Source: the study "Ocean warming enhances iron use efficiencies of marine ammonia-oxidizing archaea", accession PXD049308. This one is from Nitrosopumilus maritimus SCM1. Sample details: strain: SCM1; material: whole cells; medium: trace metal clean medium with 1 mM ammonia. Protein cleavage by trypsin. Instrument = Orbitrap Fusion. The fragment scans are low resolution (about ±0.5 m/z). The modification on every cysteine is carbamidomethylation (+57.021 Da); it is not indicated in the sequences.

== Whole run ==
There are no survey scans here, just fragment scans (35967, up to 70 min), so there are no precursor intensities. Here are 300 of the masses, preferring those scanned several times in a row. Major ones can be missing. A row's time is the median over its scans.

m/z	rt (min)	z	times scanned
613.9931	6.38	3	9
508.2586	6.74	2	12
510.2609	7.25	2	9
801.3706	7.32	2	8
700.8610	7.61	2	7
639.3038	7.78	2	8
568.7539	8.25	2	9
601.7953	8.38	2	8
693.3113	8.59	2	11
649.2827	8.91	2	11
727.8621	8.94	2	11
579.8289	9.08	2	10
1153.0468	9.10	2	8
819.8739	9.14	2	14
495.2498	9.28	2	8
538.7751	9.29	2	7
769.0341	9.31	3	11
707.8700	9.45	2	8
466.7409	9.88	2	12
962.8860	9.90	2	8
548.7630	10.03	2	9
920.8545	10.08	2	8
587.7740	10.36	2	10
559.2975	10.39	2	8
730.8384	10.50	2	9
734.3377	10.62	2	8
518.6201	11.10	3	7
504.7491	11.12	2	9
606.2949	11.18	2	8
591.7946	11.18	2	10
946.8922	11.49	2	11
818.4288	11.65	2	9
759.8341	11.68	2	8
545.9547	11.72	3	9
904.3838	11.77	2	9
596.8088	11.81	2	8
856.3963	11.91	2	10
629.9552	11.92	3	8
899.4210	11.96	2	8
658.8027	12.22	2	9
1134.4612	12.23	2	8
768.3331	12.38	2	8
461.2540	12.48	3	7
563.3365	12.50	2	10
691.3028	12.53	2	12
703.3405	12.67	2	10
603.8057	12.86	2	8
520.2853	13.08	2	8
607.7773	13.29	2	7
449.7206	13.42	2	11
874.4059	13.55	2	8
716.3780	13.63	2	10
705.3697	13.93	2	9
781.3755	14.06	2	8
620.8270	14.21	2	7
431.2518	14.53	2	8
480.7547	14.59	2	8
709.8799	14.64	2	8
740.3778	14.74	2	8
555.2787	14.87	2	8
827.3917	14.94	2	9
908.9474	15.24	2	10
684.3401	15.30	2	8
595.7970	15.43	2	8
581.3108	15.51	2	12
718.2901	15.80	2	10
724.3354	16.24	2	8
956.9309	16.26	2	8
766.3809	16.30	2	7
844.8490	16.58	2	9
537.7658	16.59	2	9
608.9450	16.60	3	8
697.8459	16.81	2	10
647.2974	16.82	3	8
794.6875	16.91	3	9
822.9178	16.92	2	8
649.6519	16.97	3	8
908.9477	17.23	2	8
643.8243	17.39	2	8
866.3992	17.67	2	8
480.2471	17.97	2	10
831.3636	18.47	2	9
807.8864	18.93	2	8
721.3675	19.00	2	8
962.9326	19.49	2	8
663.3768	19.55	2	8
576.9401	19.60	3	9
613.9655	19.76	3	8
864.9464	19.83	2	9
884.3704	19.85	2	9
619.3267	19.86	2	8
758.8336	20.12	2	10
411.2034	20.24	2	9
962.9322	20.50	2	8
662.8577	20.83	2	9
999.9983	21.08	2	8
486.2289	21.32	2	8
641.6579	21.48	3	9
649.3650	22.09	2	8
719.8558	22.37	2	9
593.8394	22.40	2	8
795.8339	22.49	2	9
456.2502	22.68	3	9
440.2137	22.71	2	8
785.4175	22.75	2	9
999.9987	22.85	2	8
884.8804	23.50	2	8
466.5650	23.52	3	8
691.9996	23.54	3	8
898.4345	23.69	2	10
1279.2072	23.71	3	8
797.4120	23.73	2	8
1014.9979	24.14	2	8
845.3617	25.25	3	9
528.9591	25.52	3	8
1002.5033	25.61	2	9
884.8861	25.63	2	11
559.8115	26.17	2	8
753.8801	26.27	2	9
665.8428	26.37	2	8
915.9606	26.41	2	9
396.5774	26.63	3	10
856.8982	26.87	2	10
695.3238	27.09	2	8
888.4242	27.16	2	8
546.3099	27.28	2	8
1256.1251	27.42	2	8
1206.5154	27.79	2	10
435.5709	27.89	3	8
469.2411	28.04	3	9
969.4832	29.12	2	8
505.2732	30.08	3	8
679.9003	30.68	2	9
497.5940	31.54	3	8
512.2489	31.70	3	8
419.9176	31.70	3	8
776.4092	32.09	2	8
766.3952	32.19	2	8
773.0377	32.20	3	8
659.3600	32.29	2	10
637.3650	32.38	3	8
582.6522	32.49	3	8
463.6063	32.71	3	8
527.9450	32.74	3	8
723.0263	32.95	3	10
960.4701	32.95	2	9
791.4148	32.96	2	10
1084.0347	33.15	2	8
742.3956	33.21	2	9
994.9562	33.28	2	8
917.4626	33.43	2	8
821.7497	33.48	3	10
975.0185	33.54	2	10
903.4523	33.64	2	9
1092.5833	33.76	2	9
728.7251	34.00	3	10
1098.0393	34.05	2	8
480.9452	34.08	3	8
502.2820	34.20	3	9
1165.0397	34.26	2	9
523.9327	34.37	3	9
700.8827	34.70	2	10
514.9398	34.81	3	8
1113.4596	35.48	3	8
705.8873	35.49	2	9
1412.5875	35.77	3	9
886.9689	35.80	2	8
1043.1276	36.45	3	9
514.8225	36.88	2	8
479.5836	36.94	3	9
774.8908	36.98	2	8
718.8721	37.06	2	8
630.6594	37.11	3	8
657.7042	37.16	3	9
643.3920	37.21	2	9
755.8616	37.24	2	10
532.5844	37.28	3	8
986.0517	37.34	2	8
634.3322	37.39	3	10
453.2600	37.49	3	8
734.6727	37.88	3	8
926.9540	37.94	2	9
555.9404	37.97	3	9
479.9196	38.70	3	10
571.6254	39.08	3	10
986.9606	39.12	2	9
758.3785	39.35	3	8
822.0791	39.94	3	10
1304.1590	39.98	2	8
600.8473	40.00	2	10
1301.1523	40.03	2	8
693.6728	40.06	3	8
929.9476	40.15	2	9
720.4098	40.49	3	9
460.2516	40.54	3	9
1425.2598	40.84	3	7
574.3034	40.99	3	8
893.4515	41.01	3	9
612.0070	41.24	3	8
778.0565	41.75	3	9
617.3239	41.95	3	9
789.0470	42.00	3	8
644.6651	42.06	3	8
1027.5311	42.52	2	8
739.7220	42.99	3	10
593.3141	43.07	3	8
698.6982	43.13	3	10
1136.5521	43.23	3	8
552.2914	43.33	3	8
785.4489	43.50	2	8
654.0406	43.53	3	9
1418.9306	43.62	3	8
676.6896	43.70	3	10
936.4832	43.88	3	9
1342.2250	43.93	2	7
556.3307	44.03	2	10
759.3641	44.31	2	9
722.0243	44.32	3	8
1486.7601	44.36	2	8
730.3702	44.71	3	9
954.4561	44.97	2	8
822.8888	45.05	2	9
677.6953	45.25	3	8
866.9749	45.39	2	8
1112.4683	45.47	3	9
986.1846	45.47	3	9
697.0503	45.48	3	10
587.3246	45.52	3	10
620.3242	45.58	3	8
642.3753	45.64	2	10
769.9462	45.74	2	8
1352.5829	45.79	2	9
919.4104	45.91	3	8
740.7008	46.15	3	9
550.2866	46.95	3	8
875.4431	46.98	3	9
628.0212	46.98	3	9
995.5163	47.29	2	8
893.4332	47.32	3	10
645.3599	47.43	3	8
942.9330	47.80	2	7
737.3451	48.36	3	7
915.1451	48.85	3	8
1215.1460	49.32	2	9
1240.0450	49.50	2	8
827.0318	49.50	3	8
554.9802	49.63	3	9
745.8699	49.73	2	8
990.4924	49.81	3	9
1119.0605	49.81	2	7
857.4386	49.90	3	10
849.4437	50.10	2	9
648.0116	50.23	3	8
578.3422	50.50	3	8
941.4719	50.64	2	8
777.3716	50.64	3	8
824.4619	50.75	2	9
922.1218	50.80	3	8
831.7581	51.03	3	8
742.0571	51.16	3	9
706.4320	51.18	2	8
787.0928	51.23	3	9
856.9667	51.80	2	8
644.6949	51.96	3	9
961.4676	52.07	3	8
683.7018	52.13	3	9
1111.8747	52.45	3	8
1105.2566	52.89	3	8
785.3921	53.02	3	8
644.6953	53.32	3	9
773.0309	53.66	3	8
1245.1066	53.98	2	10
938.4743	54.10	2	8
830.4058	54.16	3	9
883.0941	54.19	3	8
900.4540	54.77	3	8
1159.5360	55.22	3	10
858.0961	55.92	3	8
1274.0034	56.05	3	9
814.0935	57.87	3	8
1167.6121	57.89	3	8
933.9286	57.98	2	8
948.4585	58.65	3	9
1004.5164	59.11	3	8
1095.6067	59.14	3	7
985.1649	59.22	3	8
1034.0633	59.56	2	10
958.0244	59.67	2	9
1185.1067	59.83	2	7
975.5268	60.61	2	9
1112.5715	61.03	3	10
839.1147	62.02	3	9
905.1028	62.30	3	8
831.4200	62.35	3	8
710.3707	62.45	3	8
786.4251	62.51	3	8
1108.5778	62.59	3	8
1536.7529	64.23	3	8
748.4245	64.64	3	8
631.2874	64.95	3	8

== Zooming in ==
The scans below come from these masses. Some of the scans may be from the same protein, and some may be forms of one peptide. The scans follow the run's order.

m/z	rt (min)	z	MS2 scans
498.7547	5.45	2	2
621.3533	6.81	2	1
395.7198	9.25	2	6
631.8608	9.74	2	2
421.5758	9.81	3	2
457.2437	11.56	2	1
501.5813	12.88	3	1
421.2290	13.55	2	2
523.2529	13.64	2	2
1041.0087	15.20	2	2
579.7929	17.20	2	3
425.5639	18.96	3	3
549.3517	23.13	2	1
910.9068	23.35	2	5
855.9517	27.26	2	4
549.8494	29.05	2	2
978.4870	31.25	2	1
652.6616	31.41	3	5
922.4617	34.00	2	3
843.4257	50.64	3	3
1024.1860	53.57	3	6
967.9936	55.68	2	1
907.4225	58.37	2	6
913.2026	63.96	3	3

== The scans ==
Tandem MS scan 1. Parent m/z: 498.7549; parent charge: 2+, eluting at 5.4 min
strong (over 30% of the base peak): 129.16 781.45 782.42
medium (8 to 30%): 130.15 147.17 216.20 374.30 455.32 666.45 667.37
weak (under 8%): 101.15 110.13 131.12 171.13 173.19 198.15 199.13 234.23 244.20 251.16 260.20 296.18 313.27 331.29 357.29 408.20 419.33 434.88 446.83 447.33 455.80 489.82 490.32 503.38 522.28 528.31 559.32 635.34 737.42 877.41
Identified fragments: 147.17 -> y1 +K, 260.20 -> y2 +L, 374.30 -> y3 +N, 503.38 -> y4 +E, 666.45 -> y5 +Y, 781.45 -> y6 +D, 455.32 -> y7++ +K, 216.20 -> b2 +SK, 331.29 -> b3 +D, 737.42 -> b6 +YEN, 129.16 -> y1-H2O, 357.29 -> y3-NH3, 198.15 -> b2-H2O, 199.13 -> b2-NH3, 313.27 -> b3-H2O, 489.82 -> precursor-H2O++, 667.37 -> y5 13C, 782.42 -> y6 13C
Peptide: SKDYENLK - 0.99
From: Chorismate synthase (aroC, A9A230)

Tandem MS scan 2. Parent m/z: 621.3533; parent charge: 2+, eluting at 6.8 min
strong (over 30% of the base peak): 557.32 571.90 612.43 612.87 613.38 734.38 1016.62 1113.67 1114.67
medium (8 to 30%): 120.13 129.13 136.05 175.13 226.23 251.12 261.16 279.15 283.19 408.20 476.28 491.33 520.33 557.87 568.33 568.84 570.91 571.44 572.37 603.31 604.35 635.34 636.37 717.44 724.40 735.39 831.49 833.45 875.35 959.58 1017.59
Identified fragments: 175.13 -> y1 +R, 491.33 -> y4 +STQ, 604.35 -> y5 +I, 717.44 -> y6 +L, 831.49 -> y7 +N, 959.58 -> y8 +Q, 1016.62 -> y9 +G, 1113.67 -> y10 +P, 557.32 -> y10++, 226.23 -> b2 +KP, 283.19 -> b3 +G, 612.43 -> precursor-H2O++, 1017.59 -> y9 13C, 1114.67 -> y10 13C
Peptide: KPGQNLISTQR - 0.99
From: Chorismate synthase (aroC, A9A230)

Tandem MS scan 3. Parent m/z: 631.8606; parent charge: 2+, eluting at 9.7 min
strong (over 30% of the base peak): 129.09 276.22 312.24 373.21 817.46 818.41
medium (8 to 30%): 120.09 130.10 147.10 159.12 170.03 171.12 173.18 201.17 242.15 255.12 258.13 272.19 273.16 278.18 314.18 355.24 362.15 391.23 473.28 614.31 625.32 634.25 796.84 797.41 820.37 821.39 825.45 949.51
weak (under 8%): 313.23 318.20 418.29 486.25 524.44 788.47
Identified fragments: 147.10 -> y1 +K, 362.15 -> y3 +SQ, 817.46 -> y8, 473.28 -> y9++ +K, 171.12 -> b2 +VA, 318.20 -> b3 +F, 614.31 -> b6 +KPA, 788.47 -> b8 +SS, 129.09 -> y1-H2O, 258.13 -> y2-NH3, 418.29 -> a4, 120.09 -> imm F, 818.41 -> y8 13C
Peptide: VAFKPASSISQK - 0.99
From: Chorismate synthase (aroC, A9A230)

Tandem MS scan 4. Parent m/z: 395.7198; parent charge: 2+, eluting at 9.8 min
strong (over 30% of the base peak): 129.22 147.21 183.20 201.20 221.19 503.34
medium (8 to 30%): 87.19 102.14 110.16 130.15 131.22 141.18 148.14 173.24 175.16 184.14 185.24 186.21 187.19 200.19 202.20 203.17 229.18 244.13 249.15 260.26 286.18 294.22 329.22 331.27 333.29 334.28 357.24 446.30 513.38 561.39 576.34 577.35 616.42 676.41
Identified fragments: 331.27 -> y3 +AIK, 446.30 -> y4 +D, 503.34 -> y5 +G, 616.42 -> y6 +L, 175.16 -> b2 +SS, 129.22 -> y1-H2O, 513.38 -> b6-H2O, 147.21 -> y1 or a2, 260.26 -> y2 or a3
Peptide: SSLGDAIK - 0.99
From: Signal recognition particle 54 kDa protein (srp54, A9A214)

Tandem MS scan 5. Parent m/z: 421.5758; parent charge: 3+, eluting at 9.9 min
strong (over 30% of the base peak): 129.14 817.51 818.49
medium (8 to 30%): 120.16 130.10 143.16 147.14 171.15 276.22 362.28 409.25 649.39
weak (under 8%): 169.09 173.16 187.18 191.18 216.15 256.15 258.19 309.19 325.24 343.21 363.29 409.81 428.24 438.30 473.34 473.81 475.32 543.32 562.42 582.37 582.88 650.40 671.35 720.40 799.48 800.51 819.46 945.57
The same neutral mass as scan 3, in a different charge state and at about the same time. Recurring here: scan 3's b2, y1, y3, y8 and y9++.
Identified fragments: 147.14 -> y1 +K, 362.28 -> y3 +SQ, 475.32 -> y4 +I, 562.42 -> y5 +S, 649.39 -> y6 +S, 325.24 -> y6++, 720.40 -> y7 +A, 817.51 -> y8 +P, 409.25 -> y8++, 945.57 -> y9 +K, 473.34 -> y9++, 582.37 -> y11++ +AF, 171.15 -> b2 +VA, 543.32 -> b5 +FKP, 129.14 -> y1-H2O, 258.19 -> y2-NH3, 799.48 -> y8-H2O, 428.24 -> b4-H2O, 143.16 -> a2, 120.16 -> imm F, 363.29 -> y3 13C, 650.40 -> y6 13C, 818.49 -> y8 13C
Peptide: VAFKPASSISQK - 0.99
From: Chorismate synthase (aroC, A9A230)

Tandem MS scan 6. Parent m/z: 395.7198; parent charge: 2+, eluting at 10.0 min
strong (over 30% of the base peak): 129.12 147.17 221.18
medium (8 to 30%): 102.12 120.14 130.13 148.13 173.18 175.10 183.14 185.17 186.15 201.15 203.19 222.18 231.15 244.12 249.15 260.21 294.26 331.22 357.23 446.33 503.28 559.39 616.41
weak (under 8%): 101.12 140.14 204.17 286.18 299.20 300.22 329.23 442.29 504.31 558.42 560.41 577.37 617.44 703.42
The same precursor as scan 4 and at about the same time. Shared peaks include scan 4's b2, y3, y4, y5 and y6.
Identified fragments: 147.17 -> y1 +K, 331.22 -> y3 +AI, 446.33 -> y4 +D, 503.28 -> y5 +G, 616.41 -> y6 +L, 703.42 -> y7 +S, 175.10 -> b2 +SS, 129.12 -> y1-H2O, 442.29 -> b5-H2O, 260.21 -> y2 or a3, 504.31 -> y5 13C, 617.44 -> y6 13C
Peptide: SSLGDAIK - 0.99
From: Signal recognition particle 54 kDa protein (srp54, A9A214)

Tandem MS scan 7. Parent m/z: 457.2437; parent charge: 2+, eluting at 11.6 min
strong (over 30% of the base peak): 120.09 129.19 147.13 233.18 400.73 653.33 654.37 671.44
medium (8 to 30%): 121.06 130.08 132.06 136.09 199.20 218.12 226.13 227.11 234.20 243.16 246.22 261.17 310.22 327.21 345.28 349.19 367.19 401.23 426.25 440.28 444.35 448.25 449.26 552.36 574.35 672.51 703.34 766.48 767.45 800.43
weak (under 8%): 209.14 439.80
Identified fragments: 147.13 -> y1 +K, 310.22 -> y2 +Y, 367.19 -> y3 +G, 552.36 -> y5 +GQ, 653.33 -> y6 +T, 327.21 -> y6++, 766.48 -> y7 +L, 261.17 -> b2 +FL, 129.19 -> y1-H2O, 349.19 -> y3-H2O, 243.16 -> b2-H2O, 401.23 -> b4-H2O, 233.18 -> a2, 448.25 -> precursor-H2O++, 136.09 -> imm Y, 654.37 -> y6 13C
Peptide: FLTGQGYK - 0.99
From: Signal recognition particle 54 kDa protein (srp54, A9A214)

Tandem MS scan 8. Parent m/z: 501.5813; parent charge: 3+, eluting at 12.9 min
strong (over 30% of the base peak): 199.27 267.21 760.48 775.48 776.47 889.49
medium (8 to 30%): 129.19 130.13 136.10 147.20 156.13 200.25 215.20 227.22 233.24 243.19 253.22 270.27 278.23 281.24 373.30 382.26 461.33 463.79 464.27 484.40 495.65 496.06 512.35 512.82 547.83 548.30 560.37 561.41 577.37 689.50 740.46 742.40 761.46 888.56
Identified fragments: 147.20 -> y1 +K, 278.23 -> y2 +M, 577.37 -> y5 +PAM, 740.46 -> y6 +Y, 270.27 -> b2 +LR, 561.41 -> b5 +PGH, 281.24 -> b5++, 382.26 -> b7++ +SD, 463.79 -> b8++ +Y, 512.35 -> b9++ +P, 547.83 -> b10++ +A, 129.19 -> y1-H2O, 253.22 -> b2-NH3, 373.30 -> b7-H2O++, 495.65 -> precursor-H2O+++, 136.10 -> imm Y
Peptide: LRPGHSDYPAMMK - 0.99
From: Chorismate synthase (aroC, A9A230)

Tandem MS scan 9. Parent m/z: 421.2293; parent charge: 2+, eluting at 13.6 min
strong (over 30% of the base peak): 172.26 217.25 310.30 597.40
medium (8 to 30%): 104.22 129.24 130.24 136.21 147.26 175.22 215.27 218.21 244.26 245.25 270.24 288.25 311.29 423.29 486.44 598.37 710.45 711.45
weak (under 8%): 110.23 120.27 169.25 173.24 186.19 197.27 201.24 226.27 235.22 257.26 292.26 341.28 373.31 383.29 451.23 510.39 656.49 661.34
Identified fragments: 147.26 -> y1 +K, 310.30 -> y2 +Y, 423.29 -> y3 +I, 510.39 -> y4 +S, 597.40 -> y5 +S, 710.45 -> y6 +I, 245.25 -> b2 +MI, 129.24 -> y1-H2O, 292.26 -> y2-H2O, 217.25 -> a2, 136.21 -> imm Y, 598.37 -> y5 13C, 711.45 -> y6 13C
Peptide: MISSIYK - 0.99
From: Chorismate synthase (aroC, A9A230)

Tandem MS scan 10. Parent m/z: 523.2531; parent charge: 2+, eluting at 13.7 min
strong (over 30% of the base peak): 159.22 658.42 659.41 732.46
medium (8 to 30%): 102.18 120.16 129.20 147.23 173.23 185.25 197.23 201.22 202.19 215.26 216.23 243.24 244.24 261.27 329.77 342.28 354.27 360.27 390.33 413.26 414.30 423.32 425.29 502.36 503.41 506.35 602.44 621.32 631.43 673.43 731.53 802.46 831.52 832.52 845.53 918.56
Identified fragments: 147.23 -> y1 +K, 658.42 -> y6, 329.77 -> y6++, 202.19 -> b3 +GSG, 129.20 -> y1-H2O, 360.27 -> a4, 159.22 -> imm W, 659.41 -> y6 13C
Peptide: GSGWPEGEVK - 0.90
From: Signal recognition particle 54 kDa protein (srp54, A9A214)

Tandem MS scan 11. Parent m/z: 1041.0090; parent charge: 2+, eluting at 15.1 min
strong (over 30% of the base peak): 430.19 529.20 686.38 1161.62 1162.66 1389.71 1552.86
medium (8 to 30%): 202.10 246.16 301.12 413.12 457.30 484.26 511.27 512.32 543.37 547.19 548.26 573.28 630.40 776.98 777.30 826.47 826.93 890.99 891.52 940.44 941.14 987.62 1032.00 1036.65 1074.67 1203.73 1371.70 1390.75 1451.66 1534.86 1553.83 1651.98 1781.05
Identified fragments: 246.16 -> y2 +VK, 543.37 -> y5 +PSI, 630.40 -> y6 +S, 987.62 -> y9 +NKD, 1074.67 -> y10 +S, 1203.73 -> y11 +E, 1389.71 -> y13 +GE, 1552.86 -> y14 +Y, 776.98 -> y14++, 1651.98 -> y15 +V, 826.47 -> y15++, 1781.05 -> y16 +E, 890.99 -> y16++, 940.44 -> y17++ +V, 202.10 -> b2 +SN, 301.12 -> b3 +V, 430.19 -> b4 +E, 529.20 -> b5 +V, 1451.66 -> b13, 1371.70 -> y13-H2O, 686.38 -> y13-H2O++, 413.12 -> b4-NH3, 511.27 -> b5-H2O, 512.32 -> b5-NH3, 1032.00 -> precursor-H2O++, 1390.75 -> y13 13C, 1553.83 -> y14 13C
Peptide: SNVEVYGEESNKDSPSIVK - 0.99
From: Signal recognition particle 54 kDa protein (srp54, A9A214)

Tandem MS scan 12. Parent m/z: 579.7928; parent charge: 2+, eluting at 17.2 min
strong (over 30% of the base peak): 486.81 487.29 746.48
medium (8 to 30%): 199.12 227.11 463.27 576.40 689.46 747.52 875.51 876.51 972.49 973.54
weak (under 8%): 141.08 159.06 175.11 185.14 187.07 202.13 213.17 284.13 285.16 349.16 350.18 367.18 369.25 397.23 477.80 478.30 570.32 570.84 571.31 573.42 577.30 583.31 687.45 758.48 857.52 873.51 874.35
Identified fragments: 175.11 -> y1 +R, 349.16 -> y3 +SS, 463.27 -> y4 +N, 576.40 -> y5 +L, 689.46 -> y6 +L, 746.48 -> y7 +G, 875.51 -> y8 +E, 972.49 -> y9 +P, 486.81 -> y9++, 187.07 -> b2 +AD, 284.13 -> b3 +P, 583.31 -> b6 +EGL, 857.52 -> y8-H2O, 477.80 -> y9-H2O++, 159.06 -> a2, 570.84 -> precursor-H2O++, 577.30 -> y5 13C, 747.52 -> y7 13C, 876.51 -> y8 13C, 973.54 -> y9 13C
Peptide: ADPEGLLNSSR - 0.99
From: Signal recognition particle 54 kDa protein (srp54, A9A214)

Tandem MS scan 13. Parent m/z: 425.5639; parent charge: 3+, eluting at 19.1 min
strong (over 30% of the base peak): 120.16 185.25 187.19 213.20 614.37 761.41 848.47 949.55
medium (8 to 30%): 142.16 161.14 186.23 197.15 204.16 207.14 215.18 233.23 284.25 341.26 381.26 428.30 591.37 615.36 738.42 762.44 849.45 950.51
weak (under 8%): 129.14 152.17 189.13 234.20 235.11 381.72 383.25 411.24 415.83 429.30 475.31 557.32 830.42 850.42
Identified fragments: 204.16 -> y2 +GK, 341.26 -> y3 +H, 428.30 -> y4 +S, 557.32 -> y5 +E, 614.37 -> y6 +G, 761.41 -> y7 +F, 381.26 -> y7++, 848.47 -> y8 +S, 949.55 -> y9 +T, 475.31 -> y9++, 213.20 -> b2 +LV, 129.14 -> y1-H2O, 187.19 -> y2-NH3, 411.24 -> y4-NH3, 830.42 -> y8-H2O, 185.25 -> a2, 120.16 -> imm F, 429.30 -> y4 13C, 615.36 -> y6 13C, 762.44 -> y7 13C, 849.45 -> y8 13C, 950.51 -> y9 13C
Peptide: LVLTSFGESHGK - 0.99
From: Chorismate synthase (aroC, A9A230)

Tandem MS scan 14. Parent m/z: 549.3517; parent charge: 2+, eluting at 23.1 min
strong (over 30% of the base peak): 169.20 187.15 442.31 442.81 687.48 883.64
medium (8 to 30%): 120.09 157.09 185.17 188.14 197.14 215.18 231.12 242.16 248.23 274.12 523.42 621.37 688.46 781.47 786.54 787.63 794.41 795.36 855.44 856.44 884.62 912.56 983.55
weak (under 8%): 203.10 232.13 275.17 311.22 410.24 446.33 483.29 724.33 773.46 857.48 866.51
Identified fragments: 248.23 -> y2 +TK, 687.48 -> y7, 786.54 -> y8 +V, 883.64 -> y9 +P, 442.31 -> y9++, 215.18 -> b2 +TI, 231.12 -> y2-NH3, 866.51 -> y9-NH3, 197.14 -> b2-H2O, 187.15 -> a2, 688.46 -> y7 13C, 787.63 -> y8 13C, 884.62 -> y9 13C
Peptide: TIPVGGVIITK - 0.90
From: Signal recognition particle 54 kDa protein (srp54, A9A214)

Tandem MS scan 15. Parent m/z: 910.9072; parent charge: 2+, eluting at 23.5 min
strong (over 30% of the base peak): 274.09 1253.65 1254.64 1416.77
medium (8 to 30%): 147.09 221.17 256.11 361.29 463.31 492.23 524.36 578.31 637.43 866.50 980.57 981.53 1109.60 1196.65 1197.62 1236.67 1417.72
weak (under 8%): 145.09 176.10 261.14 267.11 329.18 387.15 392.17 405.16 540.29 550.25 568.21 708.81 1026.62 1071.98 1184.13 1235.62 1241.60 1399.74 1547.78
Identified fragments: 147.09 -> y1 +K, 361.29 -> y3 +TI, 524.36 -> y4 +Y, 637.43 -> y5 +L, 866.50 -> y7 +ND, 980.57 -> y8 +N, 1109.60 -> y9 +E, 1196.65 -> y10 +S, 1253.65 -> y11 +G, 1416.77 -> y12 +Y, 708.81 -> y12++, 1547.78 -> y13 +M, 145.09 -> b2 +GS, 274.09 -> b3 +E, 405.16 -> b4 +M, 568.21 -> b5 +Y, 1235.62 -> y11-H2O, 1236.67 -> y11-NH3, 1399.74 -> y12-NH3, 256.11 -> b3-H2O, 387.15 -> b4-H2O, 550.25 -> b5-H2O, 540.29 -> a5, 981.53 -> y8 13C, 1197.62 -> y10 13C, 1254.64 -> y11 13C, 1417.72 -> y12 13C
Peptide: GSEMYGSENNDLYTIK - 0.99
From: Chorismate synthase (aroC, A9A230)

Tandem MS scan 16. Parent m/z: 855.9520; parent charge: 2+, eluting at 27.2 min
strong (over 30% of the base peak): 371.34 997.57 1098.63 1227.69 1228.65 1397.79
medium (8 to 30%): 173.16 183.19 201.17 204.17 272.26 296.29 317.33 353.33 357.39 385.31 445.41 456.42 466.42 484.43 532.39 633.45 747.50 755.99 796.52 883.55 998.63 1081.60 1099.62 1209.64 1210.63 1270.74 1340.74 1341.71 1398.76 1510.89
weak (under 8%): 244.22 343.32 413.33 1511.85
Identified fragments: 204.17 -> y2 +GK, 317.33 -> y3 +I, 445.41 -> y4 +Q, 532.39 -> y5 +S, 633.45 -> y6 +T, 796.52 -> y7 +Y, 883.55 -> y8 +S, 997.57 -> y9 +N, 1098.63 -> y10 +T, 1227.69 -> y11 +E, 1340.74 -> y12 +I, 1397.79 -> y13 +G, 1510.89 -> y14 +L, 755.99 -> y14++, 201.17 -> b2 +VT, 371.34 -> b4 +LG, 484.43 -> b5 +I, 1081.60 -> y10-NH3, 1209.64 -> y11-H2O, 183.19 -> b2-H2O, 296.29 -> b3-H2O, 353.33 -> b4-H2O, 466.42 -> b5-H2O, 173.16 -> a2, 343.32 -> a4, 456.42 -> a5, 998.63 -> y9 13C, 1099.62 -> y10 13C, 1228.65 -> y11 13C, 1341.71 -> y12 13C, 1398.76 -> y13 13C, 1511.85 -> y14 13C
Peptide: VTLGIETNSYTSQIGK - 0.99
From: Chorismate synthase (aroC, A9A230)

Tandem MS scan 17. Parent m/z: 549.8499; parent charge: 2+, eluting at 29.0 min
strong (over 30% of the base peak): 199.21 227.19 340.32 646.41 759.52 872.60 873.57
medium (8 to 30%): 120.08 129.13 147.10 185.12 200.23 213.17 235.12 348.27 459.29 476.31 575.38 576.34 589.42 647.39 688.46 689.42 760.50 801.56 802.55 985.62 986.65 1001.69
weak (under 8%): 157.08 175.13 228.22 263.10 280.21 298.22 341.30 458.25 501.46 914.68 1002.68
Identified fragments: 147.10 -> y1 +K, 348.27 -> y4 +GSG, 476.31 -> y5 +Q, 589.42 -> y6 +I, 646.41 -> y7 +G, 759.52 -> y8 +L, 872.60 -> y9 +L, 985.62 -> y10 +I, 227.19 -> b2 +II, 340.32 -> b3 +L, 129.13 -> y1-H2O, 458.25 -> y5-H2O, 459.29 -> y5-NH3, 199.21 -> a2, 647.39 -> y7 13C, 760.50 -> y8 13C, 873.57 -> y9 13C
Peptide: IILLGIQGSGK - 0.99
From: Signal recognition particle 54 kDa protein (srp54, A9A214)

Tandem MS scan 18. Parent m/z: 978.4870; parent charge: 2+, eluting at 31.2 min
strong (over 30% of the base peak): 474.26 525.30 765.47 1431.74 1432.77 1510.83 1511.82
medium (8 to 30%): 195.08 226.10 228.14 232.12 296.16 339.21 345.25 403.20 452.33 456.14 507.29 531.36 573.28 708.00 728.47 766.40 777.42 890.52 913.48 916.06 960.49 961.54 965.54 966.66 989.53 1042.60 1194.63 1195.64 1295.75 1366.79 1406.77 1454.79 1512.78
Identified fragments: 777.42 -> y6, 890.52 -> y7 +I, 989.53 -> y8 +V, 1431.74 -> y12, 195.08 -> b2 +GH, 296.16 -> b3 +T, 525.30 -> b6 +TGA, 573.28 -> y5-H2O, 507.29 -> b6-H2O, 1432.77 -> y12 13C
Peptide: GHTTGAPITMVIWNSDQK - 0.90
From: Chorismate synthase (aroC, A9A230)

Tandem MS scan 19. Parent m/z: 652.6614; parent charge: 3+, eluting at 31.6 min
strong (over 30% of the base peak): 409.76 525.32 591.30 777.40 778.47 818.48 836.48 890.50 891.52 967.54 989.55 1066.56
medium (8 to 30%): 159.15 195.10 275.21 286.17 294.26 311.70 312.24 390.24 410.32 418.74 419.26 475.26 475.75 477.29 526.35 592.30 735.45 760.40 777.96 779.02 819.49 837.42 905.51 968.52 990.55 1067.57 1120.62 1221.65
The same neutral mass as scan 18, in a different charge state and at about the same time. Recurring here: that scan's b2, b6, y6, y7 and y8.
Identified fragments: 275.21 -> y2 +QK, 390.24 -> y3 +D, 477.29 -> y4 +S, 591.30 -> y5 +N, 777.40 -> y6 +W, 890.50 -> y7 +I, 989.55 -> y8 +V, 1120.62 -> y9 +M, 1221.65 -> y10 +T, 195.10 -> b2 +GH, 525.32 -> b6, 311.70 -> b7++ +P, 735.45 -> b8 +I, 836.48 -> b9 +T, 418.74 -> b9++, 967.54 -> b10 +M, 1066.56 -> b11 +V, 905.51 -> b17++, 760.40 -> y6-NH3, 818.48 -> b9-H2O, 409.76 -> b9-H2O++, 475.26 -> b10-H2O++, 159.15 -> imm W, 526.35 -> b6 13C, 592.30 -> y5 13C, 819.49 -> b9-H2O 13C, 837.42 -> b9 13C, 891.52 -> y7 13C, 968.52 -> b10 13C, 990.55 -> y8 13C, 1067.57 -> b11 13C
Peptide: GHTTGAPITMVIWNSDQK - 0.99
From: Chorismate synthase (aroC, A9A230)

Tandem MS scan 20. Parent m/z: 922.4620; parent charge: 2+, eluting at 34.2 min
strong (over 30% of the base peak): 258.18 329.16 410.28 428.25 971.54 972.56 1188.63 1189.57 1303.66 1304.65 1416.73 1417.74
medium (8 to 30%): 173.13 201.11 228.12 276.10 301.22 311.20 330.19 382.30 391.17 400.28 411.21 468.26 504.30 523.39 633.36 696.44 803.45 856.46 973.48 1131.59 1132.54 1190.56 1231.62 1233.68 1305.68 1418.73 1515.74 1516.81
Identified fragments: 276.10 -> y2 +EK, 391.17 -> y3 +D, 504.30 -> y4 +I, 633.36 -> y5 +E, 803.45 -> y7 +GL, 971.54 -> y9 +PA, 1131.59 -> y10 +C, 1188.63 -> y11 +G, 1303.66 -> y12 +D, 1416.73 -> y13 +L, 1515.74 -> y14 +V, 201.11 -> b2 +SI, 258.18 -> b3 +G, 329.16 -> b4 +A, 428.25 -> b5 +V, 856.46 -> y8-H2O, 311.20 -> b4-H2O, 410.28 -> b5-H2O, 523.39 -> b6-H2O, 173.13 -> a2, 301.22 -> a4, 400.28 -> a5, 411.21 -> b5-H2O 13C, 972.56 -> y9 13C, 1132.54 -> y10 13C, 1189.57 -> y11 13C, 1304.65 -> y12 13C
Peptide: SIGAVLDGCPAGLEIDEK - 0.99
From: Chorismate synthase (aroC, A9A230)

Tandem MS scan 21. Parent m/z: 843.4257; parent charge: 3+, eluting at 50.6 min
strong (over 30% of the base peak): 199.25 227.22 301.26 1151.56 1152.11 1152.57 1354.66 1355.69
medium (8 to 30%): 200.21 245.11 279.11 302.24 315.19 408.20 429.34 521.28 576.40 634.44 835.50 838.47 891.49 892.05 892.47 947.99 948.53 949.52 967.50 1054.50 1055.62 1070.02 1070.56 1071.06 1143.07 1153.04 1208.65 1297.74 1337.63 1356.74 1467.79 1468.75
Identified fragments: 301.26 -> y3 +PGK, 429.34 -> y4 +K, 576.40 -> y5 +F, 838.47 -> y7 +FD, 967.50 -> y8 +E, 1054.50 -> y9 +S, 1297.74 -> y11 +NE, 1354.66 -> y12 +G, 1467.79 -> y13 +L, 891.49 -> y16++ +SNL, 947.99 -> y17++ +L, 1070.02 -> y19++ +DE, 1151.56 -> y20++ +Y, 227.22 -> b2 +IL, 634.44 -> b5 +YDE, 948.53 -> b8 +LSN, 1337.63 -> y12-NH3, 199.25 -> a2, 1055.62 -> y9 13C, 1355.69 -> y12 13C, 1468.75 -> y13 13C
Peptide: ILYDELSNLLGNESEFDFKPGK - 0.99
From: Signal recognition particle 54 kDa protein (srp54, A9A214)

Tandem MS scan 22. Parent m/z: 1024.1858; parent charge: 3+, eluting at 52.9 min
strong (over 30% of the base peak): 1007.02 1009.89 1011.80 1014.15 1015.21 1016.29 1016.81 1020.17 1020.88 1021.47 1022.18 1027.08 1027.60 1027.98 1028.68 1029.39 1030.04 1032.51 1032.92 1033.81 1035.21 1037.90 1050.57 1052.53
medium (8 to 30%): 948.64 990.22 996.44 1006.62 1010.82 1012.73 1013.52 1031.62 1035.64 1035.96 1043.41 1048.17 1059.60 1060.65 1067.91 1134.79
Identified fragments: 1032.51 -> y18++
Peptide: VADPDLALLVIDGTIGQQCFNQAEAFHK - 0.60
From: Signal recognition particle 54 kDa protein (srp54, A9A214), if the peptide is right

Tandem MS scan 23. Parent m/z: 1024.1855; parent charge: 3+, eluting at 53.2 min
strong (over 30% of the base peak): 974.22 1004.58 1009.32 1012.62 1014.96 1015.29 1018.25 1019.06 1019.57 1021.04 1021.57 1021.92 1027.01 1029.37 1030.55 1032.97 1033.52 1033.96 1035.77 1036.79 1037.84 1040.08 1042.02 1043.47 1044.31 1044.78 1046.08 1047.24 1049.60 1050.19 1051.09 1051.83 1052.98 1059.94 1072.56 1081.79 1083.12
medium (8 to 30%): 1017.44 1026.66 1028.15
Identified fragments: -
Peptide: VADPDLALLVIDGTIGQQCFNQAEAFHK - 0.60
From: Signal recognition particle 54 kDa protein (srp54, A9A214), if the peptide is right

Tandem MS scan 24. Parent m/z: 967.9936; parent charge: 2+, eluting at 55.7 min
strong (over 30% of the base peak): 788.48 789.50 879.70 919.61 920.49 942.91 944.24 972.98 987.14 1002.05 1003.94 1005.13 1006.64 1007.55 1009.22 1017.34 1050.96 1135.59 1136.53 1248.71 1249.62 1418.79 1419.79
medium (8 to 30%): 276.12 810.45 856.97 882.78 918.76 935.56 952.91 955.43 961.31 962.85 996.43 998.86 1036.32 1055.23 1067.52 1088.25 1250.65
Identified fragments: 788.48 -> y8, 919.61 -> y9 +M, 1006.64 -> y10 +S, 1135.59 -> y11 +E, 1248.71 -> y12 +L, 1418.79 -> y14 +GI, 276.12 -> b3 +MGS, 789.50 -> y8 13C, 920.49 -> y9 13C, 1007.55 -> y10 13C, 1249.62 -> y12 13C
Peptide: MGSLQGILESMPGLSGMVK - 0.90
From: Signal recognition particle 54 kDa protein (srp54, A9A214)

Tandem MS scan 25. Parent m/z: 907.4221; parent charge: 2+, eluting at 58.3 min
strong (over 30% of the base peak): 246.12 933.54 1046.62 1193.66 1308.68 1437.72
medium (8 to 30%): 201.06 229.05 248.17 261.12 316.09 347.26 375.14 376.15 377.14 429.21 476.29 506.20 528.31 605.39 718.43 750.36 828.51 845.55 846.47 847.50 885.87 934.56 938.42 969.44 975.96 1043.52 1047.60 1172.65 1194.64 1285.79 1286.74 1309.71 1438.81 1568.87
Identified fragments: 248.17 -> y2 +TK, 347.26 -> y3 +V, 476.29 -> y4 +E, 605.39 -> y5 +E, 718.43 -> y6 +L, 846.47 -> y7 +Q, 933.54 -> y8 +S, 1046.62 -> y9 +L, 1193.66 -> y10 +F, 1308.68 -> y11 +D, 1437.72 -> y12 +E, 1568.87 -> y13 +M, 246.12 -> b2 +MN, 377.14 -> b3 +M, 506.20 -> b4 +E, 828.51 -> y7-H2O, 229.05 -> b2-NH3, 750.36 -> b6-H2O, 847.50 -> y7 13C, 934.56 -> y8 13C, 1047.60 -> y9 13C, 1194.64 -> y10 13C, 1309.71 -> y11 13C, 1438.81 -> y12 13C
Peptide: MNMEDFLSQLEEVTK - 0.99
From: Signal recognition particle 54 kDa protein (srp54, A9A214)

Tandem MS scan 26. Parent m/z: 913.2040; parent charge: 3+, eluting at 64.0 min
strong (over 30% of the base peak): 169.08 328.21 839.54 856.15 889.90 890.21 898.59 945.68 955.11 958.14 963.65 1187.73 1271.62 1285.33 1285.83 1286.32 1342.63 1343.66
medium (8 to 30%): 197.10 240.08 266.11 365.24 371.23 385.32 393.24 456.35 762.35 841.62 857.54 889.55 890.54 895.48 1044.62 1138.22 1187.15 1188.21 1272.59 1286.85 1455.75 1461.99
Identified fragments: 328.21 -> y3 +PVL, 456.35 -> y4 +K, 841.62 -> y8, 1461.99 -> y14, 895.48 -> y17++ +LTI, 1187.15 -> y23++, 1285.33 -> y25++ +PV, 857.54 -> y25+++, 889.90 -> y26+++ +P, 169.08 -> b2 +AP, 266.11 -> b3 +P, 365.24 -> b4 +V, 1044.62 -> b11-H2O
Peptide: APPVVDSLVALTIADHALISGQIKPVL - 0.90
From: Chorismate synthase (aroC, A9A230)

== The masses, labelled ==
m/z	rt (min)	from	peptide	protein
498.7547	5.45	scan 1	SKDYENLK	aroC
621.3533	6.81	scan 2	KPGQNLISTQR	aroC
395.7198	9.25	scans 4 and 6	SSLGDAIK	srp54
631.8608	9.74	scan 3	VAFKPASSISQK	aroC
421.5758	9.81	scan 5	VAFKPASSISQK	aroC
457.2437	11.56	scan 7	FLTGQGYK	srp54
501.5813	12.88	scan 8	LRPGHSDYPAMMK	aroC
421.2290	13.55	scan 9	MISSIYK	aroC
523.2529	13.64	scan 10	GSGWPEGEVK	srp54
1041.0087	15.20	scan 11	SNVEVYGEESNKDSPSIVK	srp54
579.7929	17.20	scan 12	ADPEGLLNSSR	srp54
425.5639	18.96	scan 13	LVLTSFGESHGK	aroC
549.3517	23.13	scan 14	TIPVGGVIITK	srp54
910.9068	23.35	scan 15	GSEMYGSENNDLYTIK	aroC
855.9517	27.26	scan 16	VTLGIETNSYTSQIGK	aroC
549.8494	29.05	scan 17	IILLGIQGSGK	srp54
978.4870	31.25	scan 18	GHTTGAPITMVIWNSDQK	aroC
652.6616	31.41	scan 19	GHTTGAPITMVIWNSDQK	aroC
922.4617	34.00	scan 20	SIGAVLDGCPAGLEIDEK	aroC
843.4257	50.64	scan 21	ILYDELSNLLGNESEFDFKPGK	srp54
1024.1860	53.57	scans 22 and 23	VADPDLALLVIDGTIGQQCFNQAEAFHK (uncertain)	srp54, if the peptide is right
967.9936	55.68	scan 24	MGSLQGILESMPGLSGMVK	srp54
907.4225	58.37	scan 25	MNMEDFLSQLEEVTK	srp54
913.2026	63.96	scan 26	APPVVDSLVALTIADHALISGQIKPVL	aroC

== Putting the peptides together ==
- Scans 1, 2, 3, 5, 8, 9, 13, 15, 16, 18, 19, 20 and 26: 11 peptides of Chorismate synthase (aroC, A9A230). These scans cover residues 11-40, 50-60, 75-100, 103-115, 149-164, 175-181, 257-272, 300-311 and 339-365 of its 365 residues.
- Scans 4, 6, 7, 10, 11, 12, 14, 17, 21, 24 and 25: 10 peptides of Signal recognition particle 54 kDa protein (srp54, A9A214). These scans cover residues 7-14, 77-98, 102-112, 122-129, 153-171, 237-247, 325-358, 385-395 and 402-411 of its 442 residues. Scans 22 and 23 may belong here too.